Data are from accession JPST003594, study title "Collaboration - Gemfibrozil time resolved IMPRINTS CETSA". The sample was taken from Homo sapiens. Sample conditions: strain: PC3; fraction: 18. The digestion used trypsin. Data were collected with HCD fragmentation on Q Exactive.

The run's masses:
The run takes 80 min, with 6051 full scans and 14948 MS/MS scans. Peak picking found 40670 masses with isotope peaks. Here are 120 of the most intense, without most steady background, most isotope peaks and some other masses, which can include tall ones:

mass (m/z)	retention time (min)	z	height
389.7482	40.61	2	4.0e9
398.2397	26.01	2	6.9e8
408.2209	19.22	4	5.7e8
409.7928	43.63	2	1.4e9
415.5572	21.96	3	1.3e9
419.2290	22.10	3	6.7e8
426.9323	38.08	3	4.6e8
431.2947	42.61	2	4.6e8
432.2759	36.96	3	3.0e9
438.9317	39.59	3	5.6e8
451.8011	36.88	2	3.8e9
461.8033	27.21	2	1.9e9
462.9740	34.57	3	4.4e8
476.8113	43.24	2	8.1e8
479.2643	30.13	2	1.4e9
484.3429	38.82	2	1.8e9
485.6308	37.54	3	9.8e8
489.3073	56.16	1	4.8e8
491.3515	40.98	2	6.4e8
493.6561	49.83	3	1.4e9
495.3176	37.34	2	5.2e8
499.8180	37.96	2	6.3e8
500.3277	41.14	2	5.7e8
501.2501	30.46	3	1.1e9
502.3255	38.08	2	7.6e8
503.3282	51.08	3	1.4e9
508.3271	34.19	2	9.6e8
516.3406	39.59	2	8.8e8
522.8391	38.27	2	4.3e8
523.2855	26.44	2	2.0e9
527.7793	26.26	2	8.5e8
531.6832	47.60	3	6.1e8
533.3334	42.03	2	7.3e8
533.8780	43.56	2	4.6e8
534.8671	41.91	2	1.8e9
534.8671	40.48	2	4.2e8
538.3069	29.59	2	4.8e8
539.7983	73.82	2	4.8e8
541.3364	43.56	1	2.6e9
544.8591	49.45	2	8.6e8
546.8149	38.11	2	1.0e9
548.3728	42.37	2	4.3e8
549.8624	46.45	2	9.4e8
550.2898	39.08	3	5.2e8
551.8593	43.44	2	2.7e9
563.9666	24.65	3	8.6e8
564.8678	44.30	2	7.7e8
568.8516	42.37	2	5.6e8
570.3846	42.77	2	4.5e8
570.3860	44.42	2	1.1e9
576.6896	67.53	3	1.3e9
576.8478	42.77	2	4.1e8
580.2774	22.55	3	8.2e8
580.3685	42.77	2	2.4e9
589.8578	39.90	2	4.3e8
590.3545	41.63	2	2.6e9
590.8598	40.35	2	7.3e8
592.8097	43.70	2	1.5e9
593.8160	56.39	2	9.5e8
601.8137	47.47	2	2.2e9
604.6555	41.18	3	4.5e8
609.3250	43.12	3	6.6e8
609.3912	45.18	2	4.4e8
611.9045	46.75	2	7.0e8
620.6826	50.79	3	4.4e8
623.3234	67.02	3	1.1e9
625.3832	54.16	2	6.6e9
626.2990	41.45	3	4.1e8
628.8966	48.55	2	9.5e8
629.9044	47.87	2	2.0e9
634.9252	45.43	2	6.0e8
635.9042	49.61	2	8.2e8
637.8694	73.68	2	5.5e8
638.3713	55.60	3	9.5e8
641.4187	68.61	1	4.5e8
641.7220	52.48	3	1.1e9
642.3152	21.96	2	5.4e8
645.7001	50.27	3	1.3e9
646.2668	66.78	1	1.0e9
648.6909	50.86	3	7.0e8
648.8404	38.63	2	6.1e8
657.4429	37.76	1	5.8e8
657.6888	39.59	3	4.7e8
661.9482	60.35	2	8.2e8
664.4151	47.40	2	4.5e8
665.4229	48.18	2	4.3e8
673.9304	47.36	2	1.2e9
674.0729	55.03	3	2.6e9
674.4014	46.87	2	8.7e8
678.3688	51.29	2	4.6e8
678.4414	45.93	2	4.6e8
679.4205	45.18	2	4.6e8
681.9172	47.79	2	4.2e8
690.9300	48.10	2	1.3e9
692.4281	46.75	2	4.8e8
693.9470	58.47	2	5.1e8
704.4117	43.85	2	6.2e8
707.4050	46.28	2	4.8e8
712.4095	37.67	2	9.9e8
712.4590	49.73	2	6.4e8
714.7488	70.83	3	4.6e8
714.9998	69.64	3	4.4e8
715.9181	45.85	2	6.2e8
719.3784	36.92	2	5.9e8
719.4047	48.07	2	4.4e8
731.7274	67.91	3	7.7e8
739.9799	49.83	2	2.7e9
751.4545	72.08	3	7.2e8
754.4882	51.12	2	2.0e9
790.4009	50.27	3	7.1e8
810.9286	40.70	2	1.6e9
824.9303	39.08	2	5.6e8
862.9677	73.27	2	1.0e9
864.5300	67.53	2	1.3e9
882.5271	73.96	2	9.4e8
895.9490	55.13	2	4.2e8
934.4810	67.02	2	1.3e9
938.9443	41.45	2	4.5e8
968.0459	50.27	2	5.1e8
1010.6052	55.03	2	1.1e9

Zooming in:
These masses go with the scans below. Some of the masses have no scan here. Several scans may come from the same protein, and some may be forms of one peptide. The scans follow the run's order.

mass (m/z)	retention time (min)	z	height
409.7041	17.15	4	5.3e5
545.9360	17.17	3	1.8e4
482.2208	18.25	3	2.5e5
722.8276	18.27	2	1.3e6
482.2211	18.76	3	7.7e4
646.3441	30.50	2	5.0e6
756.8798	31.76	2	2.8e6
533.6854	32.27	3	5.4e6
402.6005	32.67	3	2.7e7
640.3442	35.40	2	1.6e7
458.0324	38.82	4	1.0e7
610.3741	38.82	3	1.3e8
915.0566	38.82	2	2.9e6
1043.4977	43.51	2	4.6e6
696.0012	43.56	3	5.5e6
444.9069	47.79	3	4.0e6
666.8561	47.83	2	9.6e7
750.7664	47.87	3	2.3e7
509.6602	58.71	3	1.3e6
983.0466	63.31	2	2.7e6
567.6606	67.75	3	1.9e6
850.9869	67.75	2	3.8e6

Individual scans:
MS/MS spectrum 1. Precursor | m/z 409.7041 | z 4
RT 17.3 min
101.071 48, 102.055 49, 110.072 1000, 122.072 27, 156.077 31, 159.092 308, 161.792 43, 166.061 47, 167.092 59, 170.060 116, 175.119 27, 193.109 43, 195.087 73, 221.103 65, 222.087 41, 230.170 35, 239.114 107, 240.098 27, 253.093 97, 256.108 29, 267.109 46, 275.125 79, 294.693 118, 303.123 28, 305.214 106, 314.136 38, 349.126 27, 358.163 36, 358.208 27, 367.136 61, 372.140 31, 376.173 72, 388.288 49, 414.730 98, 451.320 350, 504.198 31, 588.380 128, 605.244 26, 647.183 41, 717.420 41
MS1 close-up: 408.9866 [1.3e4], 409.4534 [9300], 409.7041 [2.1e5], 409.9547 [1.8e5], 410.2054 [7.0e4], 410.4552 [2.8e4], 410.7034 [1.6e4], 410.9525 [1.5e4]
Call: THHDNWQEHK[+304.2071]
Confidence: confident
Close rivals: none
Protein: Proteasome activator complex subunit 4 (PSME4, Q14997)
Matched peaks: y1 +K[+304.2071] = 451.320 | y2 +H = 588.380 | y2²⁺ = 294.693 | y3 +E = 717.420 | b2 +TH = 239.114 | b3 +H = 376.173 | b5 +DN = 605.244 | b5²⁺ = 303.123 | y4-NH3²⁺ = 414.730 | b2-H2O = 221.103 | b3-H2O = 358.163 | HD internal = 253.093 | EH internal = 267.109 | HH internal = 275.125 | HDN internal = 367.136 | HHDN internal = 504.198 | imm Q = 101.071 | imm E = 102.055 | imm H = 110.072 | imm W = 159.092 | intact tag = 305.214

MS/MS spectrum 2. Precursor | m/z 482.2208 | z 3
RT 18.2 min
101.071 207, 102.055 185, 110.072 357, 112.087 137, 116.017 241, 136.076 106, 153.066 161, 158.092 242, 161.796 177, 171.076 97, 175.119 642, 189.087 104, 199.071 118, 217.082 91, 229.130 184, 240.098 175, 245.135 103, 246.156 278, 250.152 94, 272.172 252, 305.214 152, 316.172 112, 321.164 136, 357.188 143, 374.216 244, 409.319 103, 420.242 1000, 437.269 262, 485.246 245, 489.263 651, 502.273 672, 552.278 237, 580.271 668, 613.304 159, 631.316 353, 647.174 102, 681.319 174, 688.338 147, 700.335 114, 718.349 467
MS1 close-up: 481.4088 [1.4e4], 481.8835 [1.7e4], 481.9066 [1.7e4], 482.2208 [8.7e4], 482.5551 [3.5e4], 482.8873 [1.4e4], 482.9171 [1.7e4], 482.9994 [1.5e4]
Call: [+304.2071]-DC[+57.0215]M[+15.9949]SEQQAR
Confidence: confident
Close rivals: none
Protein: Cytochrome c oxidase assembly factor 4 homolog, mitochondrial (COA4, Q9NYJ1)
Matched peaks: y1 +R = 175.119 | y2 +A = 246.156 | y3 +Q = 374.216 | y4 +Q = 502.273 | y5 +E = 631.316 | y6 +S = 718.349 | b1 +[+304.2071]-D = 420.242 | b2 +C[+57.0215] = 580.271 | y1-NH3 = 158.092 | y2-NH3 = 229.130 | y3-NH3 = 357.188 | y4-NH3 = 485.246 | y5-H2O = 613.304 | y6-H2O = 700.335 | a2 = 552.278 | SE-CO internal = 189.087 | SE-H2O internal = 199.071 | SE internal = 217.082 | imm Q = 101.071 | imm E = 102.055 | imm R-NH3 = 112.087 | intact tag = 305.214

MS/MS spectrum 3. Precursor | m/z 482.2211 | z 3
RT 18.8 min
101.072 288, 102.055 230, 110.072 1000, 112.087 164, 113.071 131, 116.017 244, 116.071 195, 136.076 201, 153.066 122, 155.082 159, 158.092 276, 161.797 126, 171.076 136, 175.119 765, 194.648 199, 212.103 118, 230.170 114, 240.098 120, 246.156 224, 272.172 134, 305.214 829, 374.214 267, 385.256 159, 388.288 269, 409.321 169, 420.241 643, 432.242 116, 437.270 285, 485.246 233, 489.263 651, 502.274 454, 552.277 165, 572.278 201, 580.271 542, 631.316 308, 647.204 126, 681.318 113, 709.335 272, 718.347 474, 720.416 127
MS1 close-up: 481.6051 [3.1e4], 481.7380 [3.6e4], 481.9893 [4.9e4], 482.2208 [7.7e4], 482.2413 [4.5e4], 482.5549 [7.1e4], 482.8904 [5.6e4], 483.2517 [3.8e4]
The same precursor as scan 2. The peaks in common include scan 2's b1, b2, y1, y2, y3, y4, y5 and y6.
Call: [+304.2071]-DC[+57.0215]M[+15.9949]SEQQAR
Confidence: confident
Close rivals: none
Protein: Cytochrome c oxidase assembly factor 4 homolog, mitochondrial (COA4, Q9NYJ1)
Matched peaks: y1 +R = 175.119 | y2 +A = 246.156 | y3 +Q = 374.214 | y4 +Q = 502.274 | y5 +E = 631.316 | y6 +S = 718.347 | b1 +[+304.2071]-D = 420.241 | b2 +C[+57.0215] = 580.271 | y1-NH3 = 158.092 | y4-NH3 = 485.246 | a2 = 552.277 | imm Q = 101.072 | imm E = 102.055 | imm R-NH3 = 112.087 | intact tag = 305.214

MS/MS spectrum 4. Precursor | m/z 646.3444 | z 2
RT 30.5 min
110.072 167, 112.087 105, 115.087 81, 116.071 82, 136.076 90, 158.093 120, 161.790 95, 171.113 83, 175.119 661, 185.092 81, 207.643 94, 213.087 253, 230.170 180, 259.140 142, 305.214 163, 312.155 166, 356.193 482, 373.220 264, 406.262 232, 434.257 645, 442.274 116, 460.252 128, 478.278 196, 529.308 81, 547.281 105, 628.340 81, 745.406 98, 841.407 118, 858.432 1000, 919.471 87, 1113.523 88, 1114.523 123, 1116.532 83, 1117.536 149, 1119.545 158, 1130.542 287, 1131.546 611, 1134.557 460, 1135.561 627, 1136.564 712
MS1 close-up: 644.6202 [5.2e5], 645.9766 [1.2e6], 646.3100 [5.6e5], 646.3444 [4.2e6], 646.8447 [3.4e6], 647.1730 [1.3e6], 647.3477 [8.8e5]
Call: [+304.2071]-EPDVSSPTR
Confidence: confident
Close rivals: none
Protein: NADPH-dependent diflavin oxidoreductase 1 (NDOR1, Q9UHB4)
Matched peaks: y1 +R = 175.119 | y3 +PT = 373.220 | y4 +S = 460.252 | y5 +S = 547.281 | y8 +PDV = 858.432 | b1 +[+304.2071]-E = 434.257 | b4 +PDV = 745.406 | b6 +SS = 919.471 | y1-NH3 = 158.093 | y2-NH3 = 259.140 | y3-NH3 = 356.193 | y6-H2O = 628.340 | y8-NH3 = 841.407 | a1 = 406.262 | SP internal = 185.092 | PD internal = 213.087 | PDV internal = 312.155 | imm R-NH3 = 112.087 | intact tag = 305.214

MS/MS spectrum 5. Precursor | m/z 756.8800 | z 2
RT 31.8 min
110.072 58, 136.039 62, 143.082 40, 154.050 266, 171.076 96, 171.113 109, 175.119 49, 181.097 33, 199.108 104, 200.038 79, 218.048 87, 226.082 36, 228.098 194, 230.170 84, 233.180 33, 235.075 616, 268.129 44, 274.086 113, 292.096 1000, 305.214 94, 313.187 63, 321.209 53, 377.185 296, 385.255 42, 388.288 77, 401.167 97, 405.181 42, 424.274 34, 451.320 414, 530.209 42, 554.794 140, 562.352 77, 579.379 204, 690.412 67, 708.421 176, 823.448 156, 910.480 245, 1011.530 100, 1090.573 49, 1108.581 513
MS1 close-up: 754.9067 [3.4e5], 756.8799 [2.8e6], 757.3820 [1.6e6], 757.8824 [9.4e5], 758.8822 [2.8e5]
Call: SM[+15.9949]GLPTSDEQK[+304.2071]
Confidence: confident
Close rivals: none
Protein: Nuclear migration protein nudC (NUDC, Q9Y266)
Matched peaks: y1 +K[+304.2071] = 451.320 | y2 +Q = 579.379 | y3 +E = 708.421 | y4 +D = 823.448 | y5 +S = 910.480 | y6 +T = 1011.530 | y7 +P = 1108.581 | y7²⁺ = 554.794 | b2 +SM[+15.9949] = 235.075 | b3 +G = 292.096 | b4 +L = 405.181 | y2-NH3 = 562.352 | y3-H2O = 690.412 | y7-H2O = 1090.573 | b2-CH4SO = 171.076 | b3-CH4SO = 228.098 | b3-H2O = 274.086 | a4 = 377.185 | GL internal = 171.113 | PT-H2O internal = 181.097 | PT internal = 199.108 | PTSD internal = 401.167 | PTSDE internal = 530.209 | intact tag = 305.214

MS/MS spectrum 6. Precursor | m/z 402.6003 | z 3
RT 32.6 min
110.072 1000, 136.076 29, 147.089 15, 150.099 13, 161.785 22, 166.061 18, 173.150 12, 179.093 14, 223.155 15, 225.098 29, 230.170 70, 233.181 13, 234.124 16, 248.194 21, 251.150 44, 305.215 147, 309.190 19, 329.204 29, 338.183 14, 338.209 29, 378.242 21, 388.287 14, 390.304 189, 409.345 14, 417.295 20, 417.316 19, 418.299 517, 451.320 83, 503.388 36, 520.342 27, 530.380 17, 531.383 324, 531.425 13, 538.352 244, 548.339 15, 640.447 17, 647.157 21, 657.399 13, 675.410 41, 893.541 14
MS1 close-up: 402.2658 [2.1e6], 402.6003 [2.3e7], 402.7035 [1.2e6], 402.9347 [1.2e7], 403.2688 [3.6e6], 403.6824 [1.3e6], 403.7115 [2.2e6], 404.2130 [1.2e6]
Call: [+304.2071]-LLHHLLR
Confidence: tentative
Close rivals: none
Protein: Proteasome activator complex subunit 4 (PSME4, Q14997), if the peptide is right
Matched peaks: y4 = 538.352 | y5 +H = 675.410 | y5²⁺ = 338.209 | b1 +[+304.2071]-L = 418.299 | b2 +L = 531.383 | y4-H2O = 520.342 | a1 = 390.304 | a2 = 503.388 | a3 = 640.447 | LH-CO internal = 223.155 | LH internal = 251.150 | imm H = 110.072 | intact tag = 305.215

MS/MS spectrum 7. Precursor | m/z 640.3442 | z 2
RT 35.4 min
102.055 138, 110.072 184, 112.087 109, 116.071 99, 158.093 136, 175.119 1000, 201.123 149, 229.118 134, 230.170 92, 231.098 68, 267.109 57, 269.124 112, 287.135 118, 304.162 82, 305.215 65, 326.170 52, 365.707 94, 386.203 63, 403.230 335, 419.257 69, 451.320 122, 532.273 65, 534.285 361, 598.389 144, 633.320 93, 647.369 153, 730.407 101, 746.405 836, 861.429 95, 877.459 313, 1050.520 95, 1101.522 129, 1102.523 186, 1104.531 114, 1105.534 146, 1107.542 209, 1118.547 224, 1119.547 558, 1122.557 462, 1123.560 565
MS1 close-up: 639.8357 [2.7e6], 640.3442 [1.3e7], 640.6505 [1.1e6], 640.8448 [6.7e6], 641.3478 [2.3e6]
Call: [+304.2071]-NDLTEVER
Confidence: confident
Close rivals: none
Protein: Proteasome activator complex subunit 4 (PSME4, Q14997)
Matched peaks: y1 +R = 175.119 | y2 +E = 304.162 | y3 +V = 403.230 | y4 +E = 532.273 | y5 +T = 633.320 | y6 +L = 746.405 | y7 +D = 861.429 | b1 +[+304.2071]-N = 419.257 | b2 +D = 534.285 | b3 +L = 647.369 | b5 +TE = 877.459 | y1-NH3 = 158.093 | y2-NH3 = 287.135 | y3-NH3 = 386.203 | b4-H2O = 730.407 | DL-CO internal = 201.123 | DL internal = 229.118 | TE internal = 231.098 | imm E = 102.055 | imm R-NH3 = 112.087 | intact tag = 305.215

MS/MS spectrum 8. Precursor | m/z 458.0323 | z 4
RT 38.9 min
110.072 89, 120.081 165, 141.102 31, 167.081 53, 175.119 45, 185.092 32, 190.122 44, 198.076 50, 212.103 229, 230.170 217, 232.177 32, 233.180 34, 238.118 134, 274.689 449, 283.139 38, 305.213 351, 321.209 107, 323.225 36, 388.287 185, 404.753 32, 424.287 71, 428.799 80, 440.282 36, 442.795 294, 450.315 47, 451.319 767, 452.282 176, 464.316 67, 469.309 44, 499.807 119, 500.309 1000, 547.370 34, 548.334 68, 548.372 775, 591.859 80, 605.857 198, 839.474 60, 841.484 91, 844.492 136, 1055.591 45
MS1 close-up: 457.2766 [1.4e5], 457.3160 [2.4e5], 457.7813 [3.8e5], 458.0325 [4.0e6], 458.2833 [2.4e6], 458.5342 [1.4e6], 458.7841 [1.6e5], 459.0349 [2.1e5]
Call: [+304.2071]-FK[+304.2071]DPNAPK[+304.2071]
Confidence: confident
Close rivals: none
Protein: High mobility group protein B1 (HMGB1, P09429) (or a close relative)
Matched peaks: y1 +K[+304.2071] = 451.319 | y2 +P = 548.372 | y2²⁺ = 274.689 | b1 +[+304.2071]-F = 452.282 | b2²⁺ +K[+304.2071] = 442.795 | b3²⁺ +D = 500.309 | b5²⁺ +PN = 605.857 | a1 = 424.287 | PN internal = 212.103 | PNA internal = 283.139 | K[+304.2071]D internal = 548.334 | imm F = 120.081 | intact tag = 305.213

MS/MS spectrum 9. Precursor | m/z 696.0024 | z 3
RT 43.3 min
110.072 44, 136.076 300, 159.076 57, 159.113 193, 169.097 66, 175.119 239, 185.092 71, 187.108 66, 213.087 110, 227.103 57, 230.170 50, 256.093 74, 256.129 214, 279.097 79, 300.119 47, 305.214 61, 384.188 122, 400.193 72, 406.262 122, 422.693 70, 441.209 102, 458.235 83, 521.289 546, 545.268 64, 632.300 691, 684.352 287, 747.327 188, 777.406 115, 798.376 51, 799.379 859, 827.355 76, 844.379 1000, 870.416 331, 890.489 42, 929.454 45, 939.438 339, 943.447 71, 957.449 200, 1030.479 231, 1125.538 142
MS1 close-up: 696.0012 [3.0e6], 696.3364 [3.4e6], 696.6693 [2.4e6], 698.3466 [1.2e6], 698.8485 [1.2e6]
Call: [+304.2071]-TDYN[+0.9840]ASVSVPDSSGPER
Confidence: confident
Close rivals: none
Protein: Heterogeneous nuclear ribonucleoprotein K (HNRNPK, P61978)
Matched peaks: y1 +R = 175.119 | y4 +GPE = 458.235 | y5 +S = 545.268 | y6 +S = 632.300 | y7 +D = 747.327 | y8 +P = 844.379 | y8²⁺ = 422.693 | y9 +V = 943.447 | y10 +S = 1030.479 | b1 +[+304.2071]-T = 406.262 | b2 +D = 521.289 | b3 +Y = 684.352 | b4 +N[+0.9840] = 799.379 | b5 +A = 870.416 | b6 +S = 957.449 | y3-NH3 = 384.188 | y4-NH3 = 441.209 | y8-NH3 = 827.355 | b6-H2O = 939.438 | b8-H2O = 1125.538 | a6 = 929.454 | AS internal = 159.076 | SV-CO internal = 159.113 | SV-H2O internal = 169.097 | PD-CO internal = 185.092 | SV internal = 187.108 | PD internal = 213.087 | PE internal = 227.103 | DY internal = 279.097 | PDS internal = 300.119 | imm Y = 136.076 | intact tag = 305.214

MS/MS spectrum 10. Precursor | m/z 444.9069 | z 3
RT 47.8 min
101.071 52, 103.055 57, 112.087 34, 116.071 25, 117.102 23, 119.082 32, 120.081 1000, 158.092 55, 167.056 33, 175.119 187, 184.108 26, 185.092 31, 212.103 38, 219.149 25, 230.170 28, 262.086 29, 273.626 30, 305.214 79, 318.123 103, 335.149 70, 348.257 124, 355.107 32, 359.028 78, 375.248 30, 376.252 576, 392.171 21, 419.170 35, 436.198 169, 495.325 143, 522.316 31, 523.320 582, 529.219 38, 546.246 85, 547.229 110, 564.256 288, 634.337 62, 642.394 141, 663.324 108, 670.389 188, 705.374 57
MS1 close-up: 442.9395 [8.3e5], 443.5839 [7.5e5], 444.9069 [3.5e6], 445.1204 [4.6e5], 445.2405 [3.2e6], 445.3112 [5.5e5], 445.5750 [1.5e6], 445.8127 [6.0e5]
Call: [+304.2071]-AFFVQTC[+57.0215]R
Confidence: confident
Close rivals: none
Protein: High mobility group protein B1 (HMGB1, P09429) (or a close relative)
Matched peaks: y1 +R = 175.119 | y2 +C[+57.0215] = 335.149 | y3 +T = 436.198 | y4 +Q = 564.256 | y5 +V = 663.324 | b1 +[+304.2071]-A = 376.252 | b2 +F = 523.320 | b3 +F = 670.389 | y1-NH3 = 158.092 | y2-NH3 = 318.123 | y3-NH3 = 419.170 | y4-H2O = 546.246 | y4-NH3 = 547.229 | y4-H2O²⁺ = 273.626 | a1 = 348.257 | a2 = 495.325 | a3 = 642.394 | TC[+57.0215] internal = 262.086 | imm Q = 101.071 | imm R-NH3 = 112.087 | imm F = 120.081 | intact tag = 305.214

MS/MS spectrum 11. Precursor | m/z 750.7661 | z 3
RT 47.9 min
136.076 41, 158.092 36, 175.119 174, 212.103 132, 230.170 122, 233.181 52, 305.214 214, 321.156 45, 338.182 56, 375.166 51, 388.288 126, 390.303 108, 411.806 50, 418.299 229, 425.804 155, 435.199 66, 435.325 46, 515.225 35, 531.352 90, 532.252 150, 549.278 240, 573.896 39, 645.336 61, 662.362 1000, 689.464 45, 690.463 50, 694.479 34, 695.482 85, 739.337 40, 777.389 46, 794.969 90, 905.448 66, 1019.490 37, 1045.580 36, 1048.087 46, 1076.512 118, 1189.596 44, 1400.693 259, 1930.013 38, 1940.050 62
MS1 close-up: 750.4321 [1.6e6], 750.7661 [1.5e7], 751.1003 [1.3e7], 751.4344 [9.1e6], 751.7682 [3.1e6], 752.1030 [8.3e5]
Call: [+304.2071]-LK[+304.2071]PNLGNGADLPNYR
Confidence: confident
Close rivals: none
Protein: Nuclear migration protein nudC (NUDC, Q9Y266)
Matched peaks: y1 +R = 175.119 | y2 +Y = 338.182 | y4 +PN = 549.278 | y5 +L = 662.362 | y6 +D = 777.389 | y8 +GA = 905.448 | y9 +N = 1019.490 | y10 +G = 1076.512 | y11 +L = 1189.596 | y13 +PN = 1400.693 | b1 +[+304.2071]-L = 418.299 | b2²⁺ +K[+304.2071] = 425.804 | b4²⁺ +PN = 531.352 | b10²⁺ = 794.969 | y1-NH3 = 158.092 | y2-NH3 = 321.156 | y3-NH3 = 435.199 | y4-NH3 = 532.252 | y5-NH3 = 645.336 | a1 = 390.303 | PN internal = 212.103 | PNY internal = 375.166 | imm Y = 136.076 | intact tag = 305.214

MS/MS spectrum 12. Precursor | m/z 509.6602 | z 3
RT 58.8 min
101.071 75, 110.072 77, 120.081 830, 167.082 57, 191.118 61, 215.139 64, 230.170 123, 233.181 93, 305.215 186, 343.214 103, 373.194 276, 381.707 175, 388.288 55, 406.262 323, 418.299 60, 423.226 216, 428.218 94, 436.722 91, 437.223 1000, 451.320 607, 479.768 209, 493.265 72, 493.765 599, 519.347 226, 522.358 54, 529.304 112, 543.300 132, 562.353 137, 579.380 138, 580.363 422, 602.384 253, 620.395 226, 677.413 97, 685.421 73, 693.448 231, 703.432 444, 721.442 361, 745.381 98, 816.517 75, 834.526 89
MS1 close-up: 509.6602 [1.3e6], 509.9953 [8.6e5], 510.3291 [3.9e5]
Call: [+304.2071]-TLTTLLEK[+304.2071]
Confidence: confident
Close rivals: none
Protein: Exocyst complex component 8 (EXOC8, Q8IYI6)
Matched peaks: y1 +K[+304.2071] = 451.320 | y2 +E = 580.363 | y3 +L = 693.448 | b1 +[+304.2071]-T = 406.262 | b2 +L = 519.347 | b3 +T = 620.395 | b4 +T = 721.442 | b5 +L = 834.526 | y2-H2O = 562.353 | b3-H2O = 602.384 | b4-H2O = 703.432 | b5-H2O = 816.517 | intact tag = 305.215

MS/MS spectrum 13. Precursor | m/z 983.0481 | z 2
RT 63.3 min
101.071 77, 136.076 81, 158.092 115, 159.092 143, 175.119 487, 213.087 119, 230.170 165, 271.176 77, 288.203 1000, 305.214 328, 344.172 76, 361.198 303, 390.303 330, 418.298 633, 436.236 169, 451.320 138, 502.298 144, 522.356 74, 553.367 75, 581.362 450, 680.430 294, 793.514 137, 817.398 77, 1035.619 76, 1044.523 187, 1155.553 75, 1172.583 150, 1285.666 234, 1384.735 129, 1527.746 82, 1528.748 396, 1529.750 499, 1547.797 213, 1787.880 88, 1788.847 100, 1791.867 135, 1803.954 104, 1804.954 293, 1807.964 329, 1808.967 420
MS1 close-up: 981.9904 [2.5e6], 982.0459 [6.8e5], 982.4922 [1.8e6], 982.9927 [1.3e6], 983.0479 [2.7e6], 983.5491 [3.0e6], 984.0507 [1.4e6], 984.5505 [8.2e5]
Call: [+304.2071]-LYVLQGGLAQQEWR
Confidence: confident
Close rivals: none
Protein: Proteasome activator complex subunit 4 (PSME4, Q14997)
Matched peaks: y1 +R = 175.119 | y2 +W = 361.198 | y6 = 817.398 | y9 +GGL = 1044.523 | y10 +Q = 1172.583 | y11 +L = 1285.666 | y12 +V = 1384.735 | y13 +Y = 1547.797 | b1 +[+304.2071]-L = 418.298 | b2 +Y = 581.362 | b3 +V = 680.430 | b4 +L = 793.514 | b7 +QGG = 1035.619 | y1-NH3 = 158.092 | y2-NH3 = 344.172 | y10-NH3 = 1155.553 | a1 = 390.303 | a2 = 553.367 | imm Q = 101.071 | imm Y = 136.076 | imm W = 159.092 | intact tag = 305.214

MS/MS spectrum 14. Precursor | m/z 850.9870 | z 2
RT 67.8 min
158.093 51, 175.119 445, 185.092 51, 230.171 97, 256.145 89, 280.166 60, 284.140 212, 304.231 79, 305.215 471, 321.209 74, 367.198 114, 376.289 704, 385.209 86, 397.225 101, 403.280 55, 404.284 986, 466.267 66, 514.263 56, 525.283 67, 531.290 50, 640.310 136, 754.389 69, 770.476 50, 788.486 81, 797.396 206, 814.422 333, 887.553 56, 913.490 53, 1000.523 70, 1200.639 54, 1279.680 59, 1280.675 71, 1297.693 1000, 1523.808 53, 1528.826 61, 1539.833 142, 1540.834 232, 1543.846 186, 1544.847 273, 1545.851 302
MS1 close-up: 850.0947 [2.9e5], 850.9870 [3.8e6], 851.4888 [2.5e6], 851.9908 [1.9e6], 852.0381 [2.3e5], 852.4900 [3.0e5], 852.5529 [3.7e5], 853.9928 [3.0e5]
Call: [+304.2071]-VPSLSVPWLQDR
Confidence: confident
Close rivals: none
Protein: Ribonuclease P protein subunit p38 (RPP38, P78345)
Matched peaks: y1 +R = 175.119 | y4 +LQD = 531.290 | y6 +PW = 814.422 | y7 +V = 913.490 | y8 +S = 1000.523 | y10 +SL = 1200.639 | y11 +P = 1297.693 | b1 +[+304.2071]-V = 404.284 | b5 = 788.486 | b6 +V = 887.553 | y1-NH3 = 158.093 | y4-NH3 = 514.263 | y6-NH3 = 797.396 | y11-H2O = 1279.680 | y11-NH3 = 1280.675 | b5-H2O = 770.476 | a1 = 376.289 | PS internal = 185.092 | PW-CO internal = 256.145 | PW internal = 284.140 | PSLS internal = 385.209 | PWL internal = 397.225 | PWLQ internal = 525.283 | PWLQD internal = 640.310 | intact tag = 305.215

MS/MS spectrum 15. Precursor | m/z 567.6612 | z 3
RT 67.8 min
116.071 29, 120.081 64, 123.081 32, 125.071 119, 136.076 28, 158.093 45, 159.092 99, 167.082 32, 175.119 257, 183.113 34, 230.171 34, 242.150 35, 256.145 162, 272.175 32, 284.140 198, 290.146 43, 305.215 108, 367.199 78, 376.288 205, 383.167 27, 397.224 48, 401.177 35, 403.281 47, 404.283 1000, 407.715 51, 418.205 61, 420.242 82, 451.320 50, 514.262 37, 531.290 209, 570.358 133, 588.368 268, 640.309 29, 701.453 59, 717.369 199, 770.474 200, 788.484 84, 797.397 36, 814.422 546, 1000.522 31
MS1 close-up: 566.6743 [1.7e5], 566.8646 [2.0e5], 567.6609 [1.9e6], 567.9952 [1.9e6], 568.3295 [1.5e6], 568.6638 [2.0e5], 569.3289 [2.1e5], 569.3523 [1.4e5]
Same neutral mass as scan 14, at another charge and at about the same time. Recurring here: scan 14's b1, b5, y1, y4, y6 and y8.
Call: [+304.2071]-VPSLSVPWLQDR
Confidence: confident
Close rivals: none
Protein: Ribonuclease P protein subunit p38 (RPP38, P78345)
Matched peaks: y1 +R = 175.119 | y2 +D = 290.146 | y3 +Q = 418.205 | y4 +L = 531.290 | y5 +W = 717.369 | y6 +P = 814.422 | y6²⁺ = 407.715 | y8 +SV = 1000.522 | b1 +[+304.2071]-V = 404.283 | b3 +PS = 588.368 | b4 +L = 701.453 | b5 +S = 788.484 | y1-NH3 = 158.093 | y3-NH3 = 401.177 | y4-NH3 = 514.262 | y6-NH3 = 797.397 | b3-H2O = 570.358 | b5-H2O = 770.474 | a1 = 376.288 | LQ internal = 242.150 | PW-CO internal = 256.145 | PW internal = 284.140 | PWL internal = 397.224 | PWLQD internal = 640.309 | imm W = 159.092 | intact tag = 305.215

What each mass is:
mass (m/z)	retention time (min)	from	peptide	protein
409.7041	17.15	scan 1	THHDNWQEHK[+304.2071]	PSME4
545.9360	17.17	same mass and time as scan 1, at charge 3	THHDNWQEHK[+304.2071]	PSME4
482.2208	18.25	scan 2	[+304.2071]-DC[+57.0215]M[+15.9949]SEQQAR	COA4
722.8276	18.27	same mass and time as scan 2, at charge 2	[+304.2071]-DC[+57.0215]M[+15.9949]SEQQAR	COA4
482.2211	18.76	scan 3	[+304.2071]-DC[+57.0215]M[+15.9949]SEQQAR	COA4
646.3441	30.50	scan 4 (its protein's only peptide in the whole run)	[+304.2071]-EPDVSSPTR	NDOR1 (rests on one peptide)
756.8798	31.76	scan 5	SM[+15.9949]GLPTSDEQK[+304.2071]	NUDC
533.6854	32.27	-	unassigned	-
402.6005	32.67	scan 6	[+304.2071]-LLHHLLR (uncertain)	PSME4, if the peptide is right
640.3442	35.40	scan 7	[+304.2071]-NDLTEVER	PSME4
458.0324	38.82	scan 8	[+304.2071]-FK[+304.2071]DPNAPK[+304.2071]	HMGB1 (or a close relative)
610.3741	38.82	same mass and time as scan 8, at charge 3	[+304.2071]-FK[+304.2071]DPNAPK[+304.2071]	HMGB1 (or a close relative)
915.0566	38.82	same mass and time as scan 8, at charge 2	[+304.2071]-FK[+304.2071]DPNAPK[+304.2071]	HMGB1 (or a close relative)
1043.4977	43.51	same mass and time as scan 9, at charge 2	[+304.2071]-TDYN[+0.9840]ASVSVPDSSGPER	HNRNPK
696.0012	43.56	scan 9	[+304.2071]-TDYN[+0.9840]ASVSVPDSSGPER	HNRNPK
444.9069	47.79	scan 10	[+304.2071]-AFFVQTC[+57.0215]R	HMGB1 (or a close relative)
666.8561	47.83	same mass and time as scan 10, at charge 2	[+304.2071]-AFFVQTC[+57.0215]R	HMGB1 (or a close relative)
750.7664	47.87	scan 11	[+304.2071]-LK[+304.2071]PNLGNGADLPNYR	NUDC
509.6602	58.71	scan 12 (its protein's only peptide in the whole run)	[+304.2071]-TLTTLLEK[+304.2071]	EXOC8 (rests on one peptide)
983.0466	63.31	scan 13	[+304.2071]-LYVLQGGLAQQEWR	PSME4
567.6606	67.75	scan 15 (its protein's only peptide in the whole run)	[+304.2071]-VPSLSVPWLQDR	RPP38 (rests on one peptide)
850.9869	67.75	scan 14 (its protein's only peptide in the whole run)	[+304.2071]-VPSLSVPWLQDR	RPP38 (rests on one peptide)

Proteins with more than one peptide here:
- Scans 1, 7 and 13: 3 peptides of Proteasome activator complex subunit 4 (PSME4, Q14997). These scans cover residues 527-534, 1465-1478 and 1812-1821 of its 1843 residues. Scan 6 may belong here too.
- Scans 5 and 11: 2 peptides of Nuclear migration protein nudC (NUDC, Q9Y266). These scans cover residues 159-173 and 298-308 of its 331 residues.
- Scans 8 and 10: 2 peptides of High mobility group protein B1 (HMGB1, P09429). These scans cover residues 17-24 and 89-96 of its 215 residues. Each could also come from a close relative.